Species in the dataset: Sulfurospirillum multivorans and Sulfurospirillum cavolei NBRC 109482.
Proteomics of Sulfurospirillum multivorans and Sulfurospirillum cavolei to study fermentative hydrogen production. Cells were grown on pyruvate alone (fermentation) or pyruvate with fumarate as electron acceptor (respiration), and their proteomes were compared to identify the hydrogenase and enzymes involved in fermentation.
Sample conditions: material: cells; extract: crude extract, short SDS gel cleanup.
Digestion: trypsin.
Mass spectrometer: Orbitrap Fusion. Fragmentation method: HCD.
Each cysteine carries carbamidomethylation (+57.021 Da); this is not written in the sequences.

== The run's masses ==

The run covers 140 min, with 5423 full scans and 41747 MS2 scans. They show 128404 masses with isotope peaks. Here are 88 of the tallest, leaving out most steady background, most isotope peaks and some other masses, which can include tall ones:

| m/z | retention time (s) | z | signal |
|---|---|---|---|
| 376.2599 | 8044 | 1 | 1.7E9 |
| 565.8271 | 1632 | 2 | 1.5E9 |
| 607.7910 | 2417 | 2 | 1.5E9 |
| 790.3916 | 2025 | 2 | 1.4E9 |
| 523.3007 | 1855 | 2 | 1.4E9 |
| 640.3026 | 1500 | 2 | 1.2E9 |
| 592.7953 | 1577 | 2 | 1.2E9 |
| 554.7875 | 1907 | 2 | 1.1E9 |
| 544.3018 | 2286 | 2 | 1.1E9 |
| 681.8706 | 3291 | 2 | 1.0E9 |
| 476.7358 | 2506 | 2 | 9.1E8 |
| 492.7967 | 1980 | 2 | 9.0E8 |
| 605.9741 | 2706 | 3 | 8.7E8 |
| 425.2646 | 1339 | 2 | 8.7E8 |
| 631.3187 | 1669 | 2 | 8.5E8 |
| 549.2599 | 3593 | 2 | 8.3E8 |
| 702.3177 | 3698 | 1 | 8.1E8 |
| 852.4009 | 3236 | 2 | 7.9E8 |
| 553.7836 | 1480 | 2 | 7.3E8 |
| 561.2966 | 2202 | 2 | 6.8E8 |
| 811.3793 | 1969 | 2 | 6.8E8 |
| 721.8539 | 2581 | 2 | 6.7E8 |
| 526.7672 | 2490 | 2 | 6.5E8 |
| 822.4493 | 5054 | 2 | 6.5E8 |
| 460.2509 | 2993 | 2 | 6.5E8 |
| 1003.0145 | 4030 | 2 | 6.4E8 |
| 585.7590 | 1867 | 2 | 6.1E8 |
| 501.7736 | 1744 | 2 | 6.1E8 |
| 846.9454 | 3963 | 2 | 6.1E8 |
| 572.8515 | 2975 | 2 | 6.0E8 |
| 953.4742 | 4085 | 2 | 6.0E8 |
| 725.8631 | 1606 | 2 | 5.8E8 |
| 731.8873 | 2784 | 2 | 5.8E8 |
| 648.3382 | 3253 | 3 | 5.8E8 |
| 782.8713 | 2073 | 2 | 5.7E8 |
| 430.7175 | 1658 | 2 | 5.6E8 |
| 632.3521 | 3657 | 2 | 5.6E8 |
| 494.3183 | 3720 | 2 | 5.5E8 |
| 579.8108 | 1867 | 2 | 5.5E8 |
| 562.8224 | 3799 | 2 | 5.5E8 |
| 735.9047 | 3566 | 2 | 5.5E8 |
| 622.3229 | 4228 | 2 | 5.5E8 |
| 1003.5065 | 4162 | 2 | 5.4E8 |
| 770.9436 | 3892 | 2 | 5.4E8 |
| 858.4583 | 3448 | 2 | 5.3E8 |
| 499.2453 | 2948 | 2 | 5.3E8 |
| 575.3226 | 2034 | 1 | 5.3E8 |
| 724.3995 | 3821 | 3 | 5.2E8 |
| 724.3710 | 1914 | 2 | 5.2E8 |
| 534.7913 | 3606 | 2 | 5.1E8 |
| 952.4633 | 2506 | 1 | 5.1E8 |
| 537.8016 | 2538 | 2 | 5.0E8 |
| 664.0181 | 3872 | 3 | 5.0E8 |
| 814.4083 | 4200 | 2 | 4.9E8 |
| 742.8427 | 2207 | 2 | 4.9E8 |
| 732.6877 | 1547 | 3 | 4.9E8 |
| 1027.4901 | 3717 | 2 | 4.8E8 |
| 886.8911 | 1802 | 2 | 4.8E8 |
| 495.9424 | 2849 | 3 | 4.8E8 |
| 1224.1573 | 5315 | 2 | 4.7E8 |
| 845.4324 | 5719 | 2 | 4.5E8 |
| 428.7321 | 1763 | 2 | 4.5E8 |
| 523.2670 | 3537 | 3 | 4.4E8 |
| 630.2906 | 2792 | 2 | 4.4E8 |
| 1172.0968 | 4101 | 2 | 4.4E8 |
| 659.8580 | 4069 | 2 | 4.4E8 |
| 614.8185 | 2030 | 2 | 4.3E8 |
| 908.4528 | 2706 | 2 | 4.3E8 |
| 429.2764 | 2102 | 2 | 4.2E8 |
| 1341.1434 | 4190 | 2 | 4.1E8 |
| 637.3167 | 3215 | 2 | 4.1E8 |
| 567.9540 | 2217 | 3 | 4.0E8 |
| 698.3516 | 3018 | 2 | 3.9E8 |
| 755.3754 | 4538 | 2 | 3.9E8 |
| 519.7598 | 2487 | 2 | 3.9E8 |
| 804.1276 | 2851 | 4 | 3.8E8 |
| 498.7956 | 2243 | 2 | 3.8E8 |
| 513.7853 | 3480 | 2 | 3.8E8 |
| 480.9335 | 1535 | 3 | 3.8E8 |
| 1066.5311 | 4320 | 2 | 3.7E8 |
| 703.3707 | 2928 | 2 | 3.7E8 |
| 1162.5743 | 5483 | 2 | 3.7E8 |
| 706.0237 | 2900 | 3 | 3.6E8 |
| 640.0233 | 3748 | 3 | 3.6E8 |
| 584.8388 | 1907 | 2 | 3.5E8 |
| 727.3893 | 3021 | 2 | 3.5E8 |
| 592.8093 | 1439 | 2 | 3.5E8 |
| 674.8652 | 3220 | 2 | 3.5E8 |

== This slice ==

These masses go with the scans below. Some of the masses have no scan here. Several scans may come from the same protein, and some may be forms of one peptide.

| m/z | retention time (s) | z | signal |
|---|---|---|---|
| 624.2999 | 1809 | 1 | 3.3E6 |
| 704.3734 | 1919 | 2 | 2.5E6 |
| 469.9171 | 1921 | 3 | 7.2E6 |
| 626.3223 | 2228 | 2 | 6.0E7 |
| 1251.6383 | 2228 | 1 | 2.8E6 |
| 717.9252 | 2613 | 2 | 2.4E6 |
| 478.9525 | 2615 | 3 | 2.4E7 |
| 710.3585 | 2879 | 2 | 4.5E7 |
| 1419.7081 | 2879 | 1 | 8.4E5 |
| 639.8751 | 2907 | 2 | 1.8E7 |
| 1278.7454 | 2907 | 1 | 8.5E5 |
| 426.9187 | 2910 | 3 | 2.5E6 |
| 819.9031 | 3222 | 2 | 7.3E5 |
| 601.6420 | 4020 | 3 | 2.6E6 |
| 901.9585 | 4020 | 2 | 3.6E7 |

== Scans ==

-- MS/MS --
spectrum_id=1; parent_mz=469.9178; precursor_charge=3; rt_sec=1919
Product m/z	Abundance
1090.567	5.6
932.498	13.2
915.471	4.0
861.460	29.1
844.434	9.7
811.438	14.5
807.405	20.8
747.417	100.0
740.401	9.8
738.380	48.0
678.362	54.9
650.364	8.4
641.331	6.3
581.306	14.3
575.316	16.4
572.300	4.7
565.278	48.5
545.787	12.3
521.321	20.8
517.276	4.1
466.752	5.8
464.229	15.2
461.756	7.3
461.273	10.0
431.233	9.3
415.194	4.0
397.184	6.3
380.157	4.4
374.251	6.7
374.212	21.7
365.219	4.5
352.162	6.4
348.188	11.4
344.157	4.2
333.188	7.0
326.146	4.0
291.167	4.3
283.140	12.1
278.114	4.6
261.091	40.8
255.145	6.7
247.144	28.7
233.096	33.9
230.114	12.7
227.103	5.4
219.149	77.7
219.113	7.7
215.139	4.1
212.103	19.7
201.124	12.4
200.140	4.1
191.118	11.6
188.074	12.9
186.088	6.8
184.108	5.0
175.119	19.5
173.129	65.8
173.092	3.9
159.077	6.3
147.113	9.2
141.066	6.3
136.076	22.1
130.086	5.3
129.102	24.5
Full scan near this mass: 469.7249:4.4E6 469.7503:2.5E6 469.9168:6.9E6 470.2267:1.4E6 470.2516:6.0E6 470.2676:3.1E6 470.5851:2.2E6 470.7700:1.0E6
Sequences that fit:
- VFAGTANPEFAKR (secure)
Source protein: Ribose-phosphate pyrophosphokinase (prs, A0AA86AJZ7)
Interpreted peaks: 175.119 -> y(1), 374.251 -> y(3), 521.321 -> y(4), 650.364 -> y(5), 747.417 -> y(6), 374.212 -> y(6)^2, 861.460 -> y(7), 431.233 -> y(7)^2, 932.498 -> y(8), 466.752 -> y(8)^2, 517.276 -> y(9)^2, 1090.567 -> y(10), 545.787 -> y(10)^2, 581.306 -> y(11)^2, 247.144 -> b(2), 844.434 -> y(7)-NH3, 915.471 -> y(8)-NH3, 572.300 -> y(11)-H2O^2, 219.149 -> a(2), 212.103 -> AGT-H2O internal, 230.114 -> AGT internal, 283.140 -> ANP internal, 344.157 -> GTAN internal
Probable second peptide in the scan: MEITMSAR, 2+, precursor 469.73. Ions: 261.091 -> b(2), 333.188 -> y(3), 464.229 -> y(4), 565.278 -> y(5), 678.362 -> y(6), 807.405 -> y(7)

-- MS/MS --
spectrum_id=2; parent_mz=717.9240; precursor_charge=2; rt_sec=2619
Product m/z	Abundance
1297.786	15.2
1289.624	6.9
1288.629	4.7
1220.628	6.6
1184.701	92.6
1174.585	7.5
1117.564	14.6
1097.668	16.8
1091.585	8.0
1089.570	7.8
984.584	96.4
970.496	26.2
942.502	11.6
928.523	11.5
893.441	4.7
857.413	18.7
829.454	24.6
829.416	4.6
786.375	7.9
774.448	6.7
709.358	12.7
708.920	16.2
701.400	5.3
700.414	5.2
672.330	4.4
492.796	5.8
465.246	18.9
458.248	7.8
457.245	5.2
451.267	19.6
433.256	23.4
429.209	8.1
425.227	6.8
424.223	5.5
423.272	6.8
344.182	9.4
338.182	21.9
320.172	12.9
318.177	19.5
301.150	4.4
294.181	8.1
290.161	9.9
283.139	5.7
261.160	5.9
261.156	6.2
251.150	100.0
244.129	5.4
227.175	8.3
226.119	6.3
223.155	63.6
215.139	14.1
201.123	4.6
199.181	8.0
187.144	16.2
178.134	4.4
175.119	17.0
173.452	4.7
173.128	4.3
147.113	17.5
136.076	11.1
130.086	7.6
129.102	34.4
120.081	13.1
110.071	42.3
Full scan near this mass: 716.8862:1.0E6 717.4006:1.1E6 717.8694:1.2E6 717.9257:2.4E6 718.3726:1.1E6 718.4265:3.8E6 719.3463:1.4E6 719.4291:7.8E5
Sequences that fit:
- HLSLPLSAAEIKR (secure)
Source protein: Ribose-phosphate pyrophosphokinase (prs, A0AA86AJZ7)
Interpreted peaks: 175.119 -> y(1), 774.448 -> y(7), 984.584 -> y(9), 492.796 -> y(9)^2, 1097.668 -> y(10), 1184.701 -> y(11), 1297.786 -> y(12), 251.150 -> b(2), 338.182 -> b(3), 451.267 -> b(4), 320.172 -> b(3)-H2O, 433.256 -> b(4)-H2O, 223.155 -> a(2), 423.272 -> a(4), 708.920 -> precursor-H2O^2, 173.128 -> LS-CO internal, 201.123 -> LS internal, 110.071 -> immonium H
Probable second peptide in the scan: RGEESINALFGNK, 2+, precursor 717.87. Ions: 147.113 -> y(1), 261.156 -> y(2), 318.177 -> y(3), 465.246 -> y(4), 672.330 -> b(6), 786.375 -> b(7), 857.413 -> b(8), 970.496 -> b(9), 1117.564 -> b(10), 1174.585 -> b(11), 1288.629 -> b(12)

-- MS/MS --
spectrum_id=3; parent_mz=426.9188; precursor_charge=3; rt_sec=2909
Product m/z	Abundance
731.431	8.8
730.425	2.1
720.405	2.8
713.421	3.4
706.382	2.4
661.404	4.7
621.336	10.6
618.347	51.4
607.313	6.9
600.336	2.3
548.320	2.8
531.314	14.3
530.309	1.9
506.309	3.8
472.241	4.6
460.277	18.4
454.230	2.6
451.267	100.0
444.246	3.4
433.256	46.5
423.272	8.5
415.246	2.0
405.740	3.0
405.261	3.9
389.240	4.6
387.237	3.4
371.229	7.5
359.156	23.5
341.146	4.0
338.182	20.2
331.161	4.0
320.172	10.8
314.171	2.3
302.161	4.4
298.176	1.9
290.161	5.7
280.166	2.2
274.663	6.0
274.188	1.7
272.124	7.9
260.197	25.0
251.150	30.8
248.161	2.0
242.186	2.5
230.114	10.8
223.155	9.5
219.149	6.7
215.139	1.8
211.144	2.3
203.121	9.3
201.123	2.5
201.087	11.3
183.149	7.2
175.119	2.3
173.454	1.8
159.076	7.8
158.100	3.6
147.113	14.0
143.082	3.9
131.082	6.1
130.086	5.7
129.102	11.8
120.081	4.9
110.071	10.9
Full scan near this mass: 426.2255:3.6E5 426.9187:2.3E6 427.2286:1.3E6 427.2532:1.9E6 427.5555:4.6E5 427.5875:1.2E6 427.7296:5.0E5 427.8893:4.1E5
Relative to scan 2, the neutral mass is about 156.10 Da lighter. The peaks in common include that scan's b(2), b(3) and b(4). Shifted by that mass: scan 2's y(7) to 618.347 (y(6) here).
Sequences that fit:
- HLSLPLSAAEIK (secure)
Source protein: Ribose-phosphate pyrophosphokinase (prs, A0AA86AJZ7)
Interpreted peaks: 147.113 -> y(1), 260.197 -> y(2), 389.240 -> y(3), 460.277 -> y(4), 531.314 -> y(5), 618.347 -> y(6), 731.431 -> y(7), 251.150 -> b(2), 338.182 -> b(3), 451.267 -> b(4), 548.320 -> b(5), 274.663 -> b(5)^2, 661.404 -> b(6), 129.102 -> y(1)-H2O, 130.086 -> y(1)-NH3, 242.186 -> y(2)-H2O, 371.229 -> y(3)-H2O, 600.336 -> y(6)-H2O, 713.421 -> y(7)-H2O, 405.740 -> y(8)-H2O^2, 320.172 -> b(3)-H2O, 433.256 -> b(4)-H2O, 530.309 -> b(5)-H2O, 730.425 -> b(7)-H2O, 223.155 -> a(2), 423.272 -> a(4), 131.082 -> SA-CO internal, 143.082 -> AA internal, 159.076 -> SA internal, 183.149 -> LP-CO internal, 201.087 -> AE internal, 201.123 -> LS internal, 211.144 -> LP internal, 230.114 -> SAA internal, 272.124 -> AAE internal, 280.166 -> SLP-H2O internal, 298.176 -> SLP internal, 314.171 -> AEI internal, 359.156 -> SAAE internal, 110.071 -> immonium H

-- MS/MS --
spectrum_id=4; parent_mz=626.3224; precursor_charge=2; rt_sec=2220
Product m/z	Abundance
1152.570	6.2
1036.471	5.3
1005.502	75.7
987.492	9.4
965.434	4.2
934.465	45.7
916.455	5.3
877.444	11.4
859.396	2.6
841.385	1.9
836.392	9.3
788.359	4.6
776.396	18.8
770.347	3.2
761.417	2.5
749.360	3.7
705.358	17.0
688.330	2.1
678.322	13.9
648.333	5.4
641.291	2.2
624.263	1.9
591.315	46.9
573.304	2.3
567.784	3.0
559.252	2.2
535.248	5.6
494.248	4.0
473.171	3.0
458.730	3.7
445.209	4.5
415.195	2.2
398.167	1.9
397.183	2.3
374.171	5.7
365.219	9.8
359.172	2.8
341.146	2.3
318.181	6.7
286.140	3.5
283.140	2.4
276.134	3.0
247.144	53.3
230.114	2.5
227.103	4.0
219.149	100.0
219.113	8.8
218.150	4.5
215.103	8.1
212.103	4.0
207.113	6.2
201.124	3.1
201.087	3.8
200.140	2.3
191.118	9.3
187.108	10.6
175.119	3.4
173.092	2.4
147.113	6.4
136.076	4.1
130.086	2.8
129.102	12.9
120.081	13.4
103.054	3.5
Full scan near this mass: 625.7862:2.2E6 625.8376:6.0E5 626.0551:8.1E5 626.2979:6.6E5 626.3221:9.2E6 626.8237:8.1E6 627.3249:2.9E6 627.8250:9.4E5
Relative to scan 1, this peptide measures about 156.10 Da lighter. Recurring here: that scan's b(2). Shifted by that mass: that scan's y(3) to 218.150 (y(2) here), y(4) to 365.219 (y(3) here), y(6) to 591.315 (y(5) here), y(7) to 705.358 (y(6) here), y(8) to 776.396 (y(7) here).
Sequences that fit:
- VFAGTANPEFAK (secure)
Source protein: Ribose-phosphate pyrophosphokinase (prs, A0AA86AJZ7)
Interpreted peaks: 147.113 -> y(1), 218.150 -> y(2), 365.219 -> y(3), 591.315 -> y(5), 705.358 -> y(6), 776.396 -> y(7), 877.444 -> y(8), 934.465 -> y(9), 1005.502 -> y(10), 1152.570 -> y(11), 247.144 -> b(2), 318.181 -> b(3), 129.102 -> y(1)-H2O, 130.086 -> y(1)-NH3, 200.140 -> y(2)-H2O, 201.124 -> y(2)-NH3, 573.304 -> y(5)-H2O, 688.330 -> y(6)-NH3, 916.455 -> y(9)-H2O, 458.730 -> y(9)-H2O^2, 987.492 -> y(10)-H2O, 494.248 -> y(10)-H2O^2, 567.784 -> y(11)-H2O^2, 219.149 -> a(2), 173.092 -> TA internal, 191.118 -> FA-CO internal, 212.103 -> NP internal, 219.113 -> FA internal, 227.103 -> PE internal, 230.114 -> AGT internal, 276.134 -> FAG internal, 283.140 -> ANP internal, 341.146 -> NPE internal, 374.171 -> PEF internal, 445.209 -> PEFA internal, 120.081 -> immonium F
Probable second peptide in the scan: DVAESAPSFGDR, 2+, precursor 625.79. Ions: 175.119 -> y(1), 215.103 -> b(2), 286.140 -> b(3), 678.322 -> y(6), 749.360 -> y(7), 836.392 -> y(8), 965.434 -> y(9), 1036.471 -> y(10)

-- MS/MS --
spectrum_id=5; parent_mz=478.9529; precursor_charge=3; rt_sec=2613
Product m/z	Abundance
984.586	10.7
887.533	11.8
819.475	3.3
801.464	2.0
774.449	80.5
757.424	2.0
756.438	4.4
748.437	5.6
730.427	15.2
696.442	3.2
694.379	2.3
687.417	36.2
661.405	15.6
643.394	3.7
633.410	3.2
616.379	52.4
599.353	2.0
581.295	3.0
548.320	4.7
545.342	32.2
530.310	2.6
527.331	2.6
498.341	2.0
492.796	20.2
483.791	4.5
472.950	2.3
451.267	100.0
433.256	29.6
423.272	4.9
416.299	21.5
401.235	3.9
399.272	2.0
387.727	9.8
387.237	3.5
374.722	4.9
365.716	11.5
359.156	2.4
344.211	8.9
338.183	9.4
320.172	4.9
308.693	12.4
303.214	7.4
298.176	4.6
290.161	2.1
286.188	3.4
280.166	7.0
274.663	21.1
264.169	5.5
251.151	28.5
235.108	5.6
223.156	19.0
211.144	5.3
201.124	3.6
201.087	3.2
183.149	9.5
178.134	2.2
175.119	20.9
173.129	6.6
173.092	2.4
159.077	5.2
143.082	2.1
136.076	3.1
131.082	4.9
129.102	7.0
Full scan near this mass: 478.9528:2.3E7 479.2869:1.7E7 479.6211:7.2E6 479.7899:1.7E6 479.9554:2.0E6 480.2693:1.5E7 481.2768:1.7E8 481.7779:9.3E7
Same neutral mass as scan 2, in a different charge state and at about the same time. The peaks in common include that scan's b(2), b(3), b(4), y(1), y(7), y(9) and y(9)^2.
Sequences that fit:
- HLSLPLSAAEIKR (secure)
Source protein: Ribose-phosphate pyrophosphokinase (prs, A0AA86AJZ7)
Interpreted peaks: 175.119 -> y(1), 303.214 -> y(2), 416.299 -> y(3), 545.342 -> y(4), 616.379 -> y(5), 308.693 -> y(5)^2, 687.417 -> y(6), 344.211 -> y(6)^2, 774.449 -> y(7), 387.727 -> y(7)^2, 887.533 -> y(8), 984.586 -> y(9), 492.796 -> y(9)^2, 251.151 -> b(2), 338.183 -> b(3), 451.267 -> b(4), 548.320 -> b(5), 274.663 -> b(5)^2, 661.405 -> b(6), 748.437 -> b(7), 374.722 -> b(7)^2, 819.475 -> b(8), 286.188 -> y(2)-NH3, 399.272 -> y(3)-NH3, 527.331 -> y(4)-H2O, 264.169 -> y(4)-H2O^2, 599.353 -> y(5)-NH3, 756.438 -> y(7)-H2O, 757.424 -> y(7)-NH3, 483.791 -> y(9)-H2O^2, 320.172 -> b(3)-H2O, 433.256 -> b(4)-H2O, 530.310 -> b(5)-H2O, 643.394 -> b(6)-H2O, 730.427 -> b(7)-H2O, 365.716 -> b(7)-H2O^2, 801.464 -> b(8)-H2O, 401.235 -> b(8)-H2O^2, 223.156 -> a(2), 423.272 -> a(4), 633.410 -> a(6), 472.950 -> precursor-H2O^3, 131.082 -> SA-CO internal, 143.082 -> AA internal, 159.077 -> SA internal, 173.092 -> AE-CO internal, 173.129 -> LS-CO internal, 183.149 -> LP-CO internal, 201.087 -> AE internal, 201.124 -> LS internal, 211.144 -> LP internal, 280.166 -> SLP-H2O internal, 298.176 -> SLP internal, 359.156 -> SAAE internal

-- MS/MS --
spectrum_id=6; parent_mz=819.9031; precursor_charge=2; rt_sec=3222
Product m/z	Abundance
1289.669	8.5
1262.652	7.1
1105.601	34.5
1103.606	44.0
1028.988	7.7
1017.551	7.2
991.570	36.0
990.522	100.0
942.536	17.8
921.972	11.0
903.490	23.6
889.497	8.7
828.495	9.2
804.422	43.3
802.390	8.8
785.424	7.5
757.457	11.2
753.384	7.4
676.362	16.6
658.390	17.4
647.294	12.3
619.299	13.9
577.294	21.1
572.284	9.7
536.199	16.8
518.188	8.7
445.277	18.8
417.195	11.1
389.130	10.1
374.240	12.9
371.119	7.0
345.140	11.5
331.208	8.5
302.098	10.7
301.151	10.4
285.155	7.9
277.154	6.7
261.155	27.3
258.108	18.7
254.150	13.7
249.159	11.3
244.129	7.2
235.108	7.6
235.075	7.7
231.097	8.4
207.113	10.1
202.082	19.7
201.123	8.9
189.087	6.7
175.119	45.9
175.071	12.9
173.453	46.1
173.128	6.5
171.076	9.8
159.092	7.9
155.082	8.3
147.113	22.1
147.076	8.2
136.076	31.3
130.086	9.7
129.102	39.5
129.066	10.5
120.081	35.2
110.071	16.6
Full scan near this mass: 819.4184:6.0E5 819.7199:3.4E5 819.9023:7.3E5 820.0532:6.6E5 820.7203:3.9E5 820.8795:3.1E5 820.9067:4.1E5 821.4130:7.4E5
Sequences that fit:
- FSDGEISVQVSESVR (secure)
Source protein: Ribose-phosphate pyrophosphokinase (prs, A0AA86AJZ7)
Interpreted peaks: 175.119 -> y(1), 577.294 -> y(5), 676.362 -> y(6), 804.422 -> y(7), 903.490 -> y(8), 990.522 -> y(9), 1103.606 -> y(10), 1289.669 -> y(12), 235.108 -> b(2), 536.199 -> b(5), 518.188 -> b(5)-H2O, 207.113 -> a(2), 302.098 -> DGE internal, 389.130 -> SDGE internal, 120.081 -> immonium F

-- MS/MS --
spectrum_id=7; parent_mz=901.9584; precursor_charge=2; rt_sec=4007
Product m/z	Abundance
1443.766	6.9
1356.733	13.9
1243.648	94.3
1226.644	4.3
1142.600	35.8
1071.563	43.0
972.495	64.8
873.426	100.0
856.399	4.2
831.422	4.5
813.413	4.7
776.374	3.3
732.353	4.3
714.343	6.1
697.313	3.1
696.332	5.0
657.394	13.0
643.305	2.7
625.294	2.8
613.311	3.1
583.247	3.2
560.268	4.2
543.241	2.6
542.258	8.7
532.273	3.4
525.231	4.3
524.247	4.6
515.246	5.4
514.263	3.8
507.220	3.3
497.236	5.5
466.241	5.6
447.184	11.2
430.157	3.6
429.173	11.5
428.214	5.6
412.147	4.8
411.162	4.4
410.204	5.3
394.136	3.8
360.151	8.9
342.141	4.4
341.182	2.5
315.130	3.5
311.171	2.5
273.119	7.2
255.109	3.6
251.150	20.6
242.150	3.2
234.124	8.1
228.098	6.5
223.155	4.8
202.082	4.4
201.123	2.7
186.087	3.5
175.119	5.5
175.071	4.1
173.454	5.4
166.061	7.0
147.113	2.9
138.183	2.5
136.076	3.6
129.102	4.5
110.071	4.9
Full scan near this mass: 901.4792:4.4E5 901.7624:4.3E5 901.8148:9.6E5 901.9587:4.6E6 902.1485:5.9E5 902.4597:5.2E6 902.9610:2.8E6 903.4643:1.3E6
Sequences that fit:
- SSANSITAVVPYFGYAR (secure)
Source protein: Ribose-phosphate pyrophosphokinase (prs, A0AA86AJZ7)
Interpreted peaks: 175.119 -> y(1), 466.241 -> y(4), 613.311 -> y(5), 776.374 -> y(6), 873.426 -> y(7), 972.495 -> y(8), 1071.563 -> y(9), 1142.600 -> y(10), 1243.648 -> y(11), 1356.733 -> y(12), 1443.766 -> y(13), 175.071 -> b(2), 360.151 -> b(4), 447.184 -> b(5), 560.268 -> b(6), 732.353 -> b(8), 831.422 -> b(9), 856.399 -> y(7)-NH3, 228.098 -> b(3)-H2O, 342.141 -> b(4)-H2O, 429.173 -> b(5)-H2O, 430.157 -> b(5)-NH3, 542.258 -> b(6)-H2O, 543.241 -> b(6)-NH3, 643.305 -> b(7)-H2O, 714.343 -> b(8)-H2O, 813.413 -> b(9)-H2O, 532.273 -> a(6), 186.087 -> AN internal, 201.123 -> SI internal, 202.082 -> NS internal, 255.109 -> SAN-H2O internal, 273.119 -> SAN internal, 136.076 -> immonium Y

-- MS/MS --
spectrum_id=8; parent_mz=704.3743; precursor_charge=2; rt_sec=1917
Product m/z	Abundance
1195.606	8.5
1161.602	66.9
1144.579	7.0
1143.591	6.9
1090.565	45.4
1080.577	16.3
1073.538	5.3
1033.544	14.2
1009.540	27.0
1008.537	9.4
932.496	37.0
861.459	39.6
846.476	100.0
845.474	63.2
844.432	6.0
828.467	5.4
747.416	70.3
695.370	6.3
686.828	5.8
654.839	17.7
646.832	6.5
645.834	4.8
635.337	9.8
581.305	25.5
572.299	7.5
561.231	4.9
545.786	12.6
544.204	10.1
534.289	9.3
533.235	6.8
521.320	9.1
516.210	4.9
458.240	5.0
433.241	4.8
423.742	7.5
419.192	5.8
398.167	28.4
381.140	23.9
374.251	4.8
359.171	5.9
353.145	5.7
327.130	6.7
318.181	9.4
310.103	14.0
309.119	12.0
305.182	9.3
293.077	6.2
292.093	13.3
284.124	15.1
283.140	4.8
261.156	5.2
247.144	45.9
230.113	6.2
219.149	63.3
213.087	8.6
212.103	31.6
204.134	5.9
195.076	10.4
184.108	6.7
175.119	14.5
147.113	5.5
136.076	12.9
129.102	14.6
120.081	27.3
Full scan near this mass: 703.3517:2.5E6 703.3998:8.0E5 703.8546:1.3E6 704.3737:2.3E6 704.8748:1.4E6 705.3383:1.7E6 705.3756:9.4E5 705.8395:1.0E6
The same neutral mass as scan 1, in a different charge state and at about the same time. Recurring here: scan 1's y(3), y(4), y(6), y(7), y(8), y(10), y(10)^2 and y(11)^2.
Sequences that fit:
- VFAGTANPEFAKR (secure)
Source protein: Ribose-phosphate pyrophosphokinase (prs, A0AA86AJZ7)
Interpreted peaks: 175.119 -> y(1), 374.251 -> y(3), 521.320 -> y(4), 747.416 -> y(6), 861.459 -> y(7), 932.496 -> y(8), 1033.544 -> y(9), 1090.565 -> y(10), 545.786 -> y(10)^2, 1161.602 -> y(11), 581.305 -> y(11)^2, 654.839 -> y(12)^2, 247.144 -> b(2), 318.181 -> b(3), 844.432 -> y(7)-NH3, 1073.538 -> y(10)-NH3, 1143.591 -> y(11)-H2O, 1144.579 -> y(11)-NH3, 572.299 -> y(11)-H2O^2, 645.834 -> y(12)-H2O^2, 458.240 -> b(5)-H2O, 219.149 -> a(2), 695.370 -> precursor-H2O^2, 230.113 -> AGT internal, 283.140 -> ANP internal, 120.081 -> immonium F
Probable second peptide in the scan: NPDAYPLTTQTGK, 2+, precursor 703.35. Ions: 147.113 -> y(1), 204.134 -> y(2), 212.103 -> b(2), 305.182 -> y(3), 327.130 -> b(3), 398.167 -> b(4), 433.241 -> y(4), 534.289 -> y(5), 561.231 -> b(5), 635.337 -> y(6), 845.474 -> y(8), 1008.537 -> y(9)

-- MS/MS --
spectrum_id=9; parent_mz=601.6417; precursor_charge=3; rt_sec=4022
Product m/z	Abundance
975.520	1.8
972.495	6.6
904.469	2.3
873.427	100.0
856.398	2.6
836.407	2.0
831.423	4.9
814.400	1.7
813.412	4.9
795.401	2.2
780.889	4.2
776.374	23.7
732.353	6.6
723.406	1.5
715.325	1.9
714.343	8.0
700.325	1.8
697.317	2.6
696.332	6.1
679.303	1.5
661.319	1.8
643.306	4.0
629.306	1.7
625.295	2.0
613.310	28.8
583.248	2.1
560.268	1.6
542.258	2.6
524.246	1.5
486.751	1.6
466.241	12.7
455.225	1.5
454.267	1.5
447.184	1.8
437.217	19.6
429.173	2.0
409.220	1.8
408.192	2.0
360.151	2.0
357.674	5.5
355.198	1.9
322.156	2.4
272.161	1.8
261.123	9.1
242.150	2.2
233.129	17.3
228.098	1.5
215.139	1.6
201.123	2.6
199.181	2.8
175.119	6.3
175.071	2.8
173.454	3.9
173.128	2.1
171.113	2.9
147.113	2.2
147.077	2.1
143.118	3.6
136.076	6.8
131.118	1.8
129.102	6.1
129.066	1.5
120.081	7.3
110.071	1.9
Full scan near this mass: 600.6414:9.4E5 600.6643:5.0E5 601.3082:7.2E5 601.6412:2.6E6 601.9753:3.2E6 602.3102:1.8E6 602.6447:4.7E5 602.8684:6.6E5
Same neutral mass as scan 7, in a different charge state and at about the same time. Recurring here: that scan's b(8), b(9), y(1), y(4), y(5), y(6), y(7) and y(8).
Sequences that fit:
- SSANSITAVVPYFGYAR (secure)
Source protein: Ribose-phosphate pyrophosphokinase (prs, A0AA86AJZ7)
Interpreted peaks: 175.119 -> y(1), 409.220 -> y(3), 466.241 -> y(4), 613.310 -> y(5), 776.374 -> y(6), 873.427 -> y(7), 437.217 -> y(7)^2, 972.495 -> y(8), 486.751 -> y(8)^2, 175.071 -> b(2), 360.151 -> b(4), 447.184 -> b(5), 560.268 -> b(6), 661.319 -> b(7), 732.353 -> b(8), 831.423 -> b(9), 856.398 -> y(7)-NH3, 228.098 -> b(3)-H2O, 429.173 -> b(5)-H2O, 542.258 -> b(6)-H2O, 643.306 -> b(7)-H2O, 714.343 -> b(8)-H2O, 715.325 -> b(8)-NH3, 813.412 -> b(9)-H2O, 814.400 -> b(9)-NH3, 147.077 -> a(2), 143.118 -> AV-CO internal, 171.113 -> AV internal, 173.128 -> SI-CO internal, 201.123 -> SI internal, 215.139 -> IT internal, 233.129 -> PY-CO internal, 261.123 -> PY internal, 272.161 -> TAV internal, 408.192 -> PYF internal, 120.081 -> immonium F, 136.076 -> immonium Y

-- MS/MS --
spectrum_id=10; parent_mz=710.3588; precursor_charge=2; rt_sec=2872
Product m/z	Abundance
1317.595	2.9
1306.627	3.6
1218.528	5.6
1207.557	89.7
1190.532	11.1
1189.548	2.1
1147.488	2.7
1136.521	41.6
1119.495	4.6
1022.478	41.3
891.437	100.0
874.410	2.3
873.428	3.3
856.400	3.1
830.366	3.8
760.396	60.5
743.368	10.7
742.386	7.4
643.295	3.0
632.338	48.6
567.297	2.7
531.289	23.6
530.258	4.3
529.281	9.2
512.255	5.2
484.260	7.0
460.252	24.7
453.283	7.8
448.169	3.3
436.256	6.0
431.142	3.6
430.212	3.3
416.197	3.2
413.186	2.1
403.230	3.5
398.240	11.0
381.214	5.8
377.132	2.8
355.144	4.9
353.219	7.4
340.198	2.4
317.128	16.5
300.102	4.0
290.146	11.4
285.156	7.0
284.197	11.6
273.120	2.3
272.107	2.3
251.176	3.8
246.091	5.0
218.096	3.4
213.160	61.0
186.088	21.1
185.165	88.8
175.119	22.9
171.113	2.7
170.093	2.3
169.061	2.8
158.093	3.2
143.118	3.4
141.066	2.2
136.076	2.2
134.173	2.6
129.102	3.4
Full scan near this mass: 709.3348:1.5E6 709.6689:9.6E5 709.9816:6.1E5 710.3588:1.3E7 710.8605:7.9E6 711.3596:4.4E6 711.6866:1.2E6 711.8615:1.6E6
Sequences that fit:
- LVANMMQTAGIDR (secure)
Source protein: Ribose-phosphate pyrophosphokinase (prs, A0AA86AJZ7)
Interpreted peaks: 175.119 -> y(1), 290.146 -> y(2), 403.230 -> y(3), 460.252 -> y(4), 531.289 -> y(5), 632.338 -> y(6), 760.396 -> y(7), 891.437 -> y(8), 1022.478 -> y(9), 1136.521 -> y(10), 1207.557 -> y(11), 1306.627 -> y(12), 213.160 -> b(2), 284.197 -> b(3), 398.240 -> b(4), 529.281 -> b(5), 158.093 -> y(1)-NH3, 273.120 -> y(2)-NH3, 742.386 -> y(7)-H2O, 743.368 -> y(7)-NH3, 873.428 -> y(8)-H2O, 874.410 -> y(8)-NH3, 1119.495 -> y(10)-NH3, 1189.548 -> y(11)-H2O, 1190.532 -> y(11)-NH3, 381.214 -> b(4)-NH3, 512.255 -> b(5)-NH3, 643.295 -> b(6)-NH3, 185.165 -> a(2), 143.118 -> VA-CO internal, 171.113 -> VA internal, 186.088 -> AN internal, 218.096 -> NM-CO internal, 246.091 -> NM internal, 285.156 -> VAN internal, 317.128 -> ANM internal, 377.132 -> NMM internal, 416.197 -> VANM internal, 448.169 -> ANMM internal

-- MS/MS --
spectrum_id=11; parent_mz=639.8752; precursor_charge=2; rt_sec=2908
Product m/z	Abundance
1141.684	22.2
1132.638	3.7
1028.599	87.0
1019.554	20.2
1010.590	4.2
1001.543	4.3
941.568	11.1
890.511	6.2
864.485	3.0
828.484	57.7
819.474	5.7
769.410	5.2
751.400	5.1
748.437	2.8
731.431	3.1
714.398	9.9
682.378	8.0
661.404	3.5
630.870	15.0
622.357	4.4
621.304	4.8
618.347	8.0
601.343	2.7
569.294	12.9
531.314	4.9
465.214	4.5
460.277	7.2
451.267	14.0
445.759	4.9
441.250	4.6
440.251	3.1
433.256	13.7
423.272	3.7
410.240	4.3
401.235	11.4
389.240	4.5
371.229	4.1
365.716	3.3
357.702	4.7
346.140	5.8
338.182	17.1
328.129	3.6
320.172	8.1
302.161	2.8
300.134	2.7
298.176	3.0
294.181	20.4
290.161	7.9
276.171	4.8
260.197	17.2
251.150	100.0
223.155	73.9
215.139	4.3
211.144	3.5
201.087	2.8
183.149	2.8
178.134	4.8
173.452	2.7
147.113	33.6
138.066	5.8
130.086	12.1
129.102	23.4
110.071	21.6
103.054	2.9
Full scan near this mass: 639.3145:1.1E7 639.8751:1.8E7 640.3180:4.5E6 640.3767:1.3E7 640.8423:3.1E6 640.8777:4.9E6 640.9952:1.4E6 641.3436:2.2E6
The same neutral mass as scan 3, in a different charge state and at about the same time. The peaks in common include that scan's b(6), y(1), y(2), y(3), y(4), y(5), y(6) and y(7).
Sequences that fit:
- HLSLPLSAAEIK (secure)
Source protein: Ribose-phosphate pyrophosphokinase (prs, A0AA86AJZ7)
Interpreted peaks: 147.113 -> y(1), 260.197 -> y(2), 389.240 -> y(3), 460.277 -> y(4), 531.314 -> y(5), 618.347 -> y(6), 731.431 -> y(7), 828.484 -> y(8), 941.568 -> y(9), 1028.599 -> y(10), 1141.684 -> y(11), 251.150 -> b(2), 338.182 -> b(3), 451.267 -> b(4), 661.404 -> b(6), 748.437 -> b(7), 819.474 -> b(8), 410.240 -> b(8)^2, 890.511 -> b(9), 445.759 -> b(9)^2, 1019.554 -> b(10), 1132.638 -> b(11), 129.102 -> y(1)-H2O, 130.086 -> y(1)-NH3, 371.229 -> y(3)-H2O, 714.398 -> y(7)-NH3, 357.702 -> y(7)-NH3^2, 1010.590 -> y(10)-H2O, 320.172 -> b(3)-H2O, 433.256 -> b(4)-H2O, 365.716 -> b(7)-H2O^2, 401.235 -> b(8)-H2O^2, 1001.543 -> b(10)-H2O, 223.155 -> a(2), 423.272 -> a(4), 630.870 -> precursor-H2O^2, 183.149 -> LP-CO internal, 201.087 -> AE internal, 211.144 -> LP internal, 298.176 -> SLP internal, 440.251 -> PLSAA internal, 569.294 -> PLSAAE internal, 110.071 -> immonium H

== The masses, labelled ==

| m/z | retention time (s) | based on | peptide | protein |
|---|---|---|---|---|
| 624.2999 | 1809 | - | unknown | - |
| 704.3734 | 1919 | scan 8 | VFAGTANPEFAKR | prs |
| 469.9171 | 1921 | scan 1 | VFAGTANPEFAKR | prs |
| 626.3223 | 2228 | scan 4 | VFAGTANPEFAK | prs |
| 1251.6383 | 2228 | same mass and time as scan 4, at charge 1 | VFAGTANPEFAK | prs |
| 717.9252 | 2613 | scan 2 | HLSLPLSAAEIKR | prs |
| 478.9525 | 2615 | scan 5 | HLSLPLSAAEIKR | prs |
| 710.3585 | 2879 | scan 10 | LVANMMQTAGIDR | prs |
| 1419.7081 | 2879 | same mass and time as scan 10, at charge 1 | LVANMMQTAGIDR | prs |
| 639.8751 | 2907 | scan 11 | HLSLPLSAAEIK | prs |
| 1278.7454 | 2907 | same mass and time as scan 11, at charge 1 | HLSLPLSAAEIK | prs |
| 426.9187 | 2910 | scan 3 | HLSLPLSAAEIK | prs |
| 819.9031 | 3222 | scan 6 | FSDGEISVQVSESVR | prs |
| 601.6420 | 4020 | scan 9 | SSANSITAVVPYFGYAR | prs |
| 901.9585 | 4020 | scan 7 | SSANSITAVVPYFGYAR | prs |

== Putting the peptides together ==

- Scans 1, 2, 3, 4, 5, 6, 7, 8, 9, 10 and 11: 7 peptides of Ribose-phosphate pyrophosphokinase (prs, A0AA86AJZ7). These scans cover residues 6-18, 22-49, 80-96 and 111-123 of its 309 residues.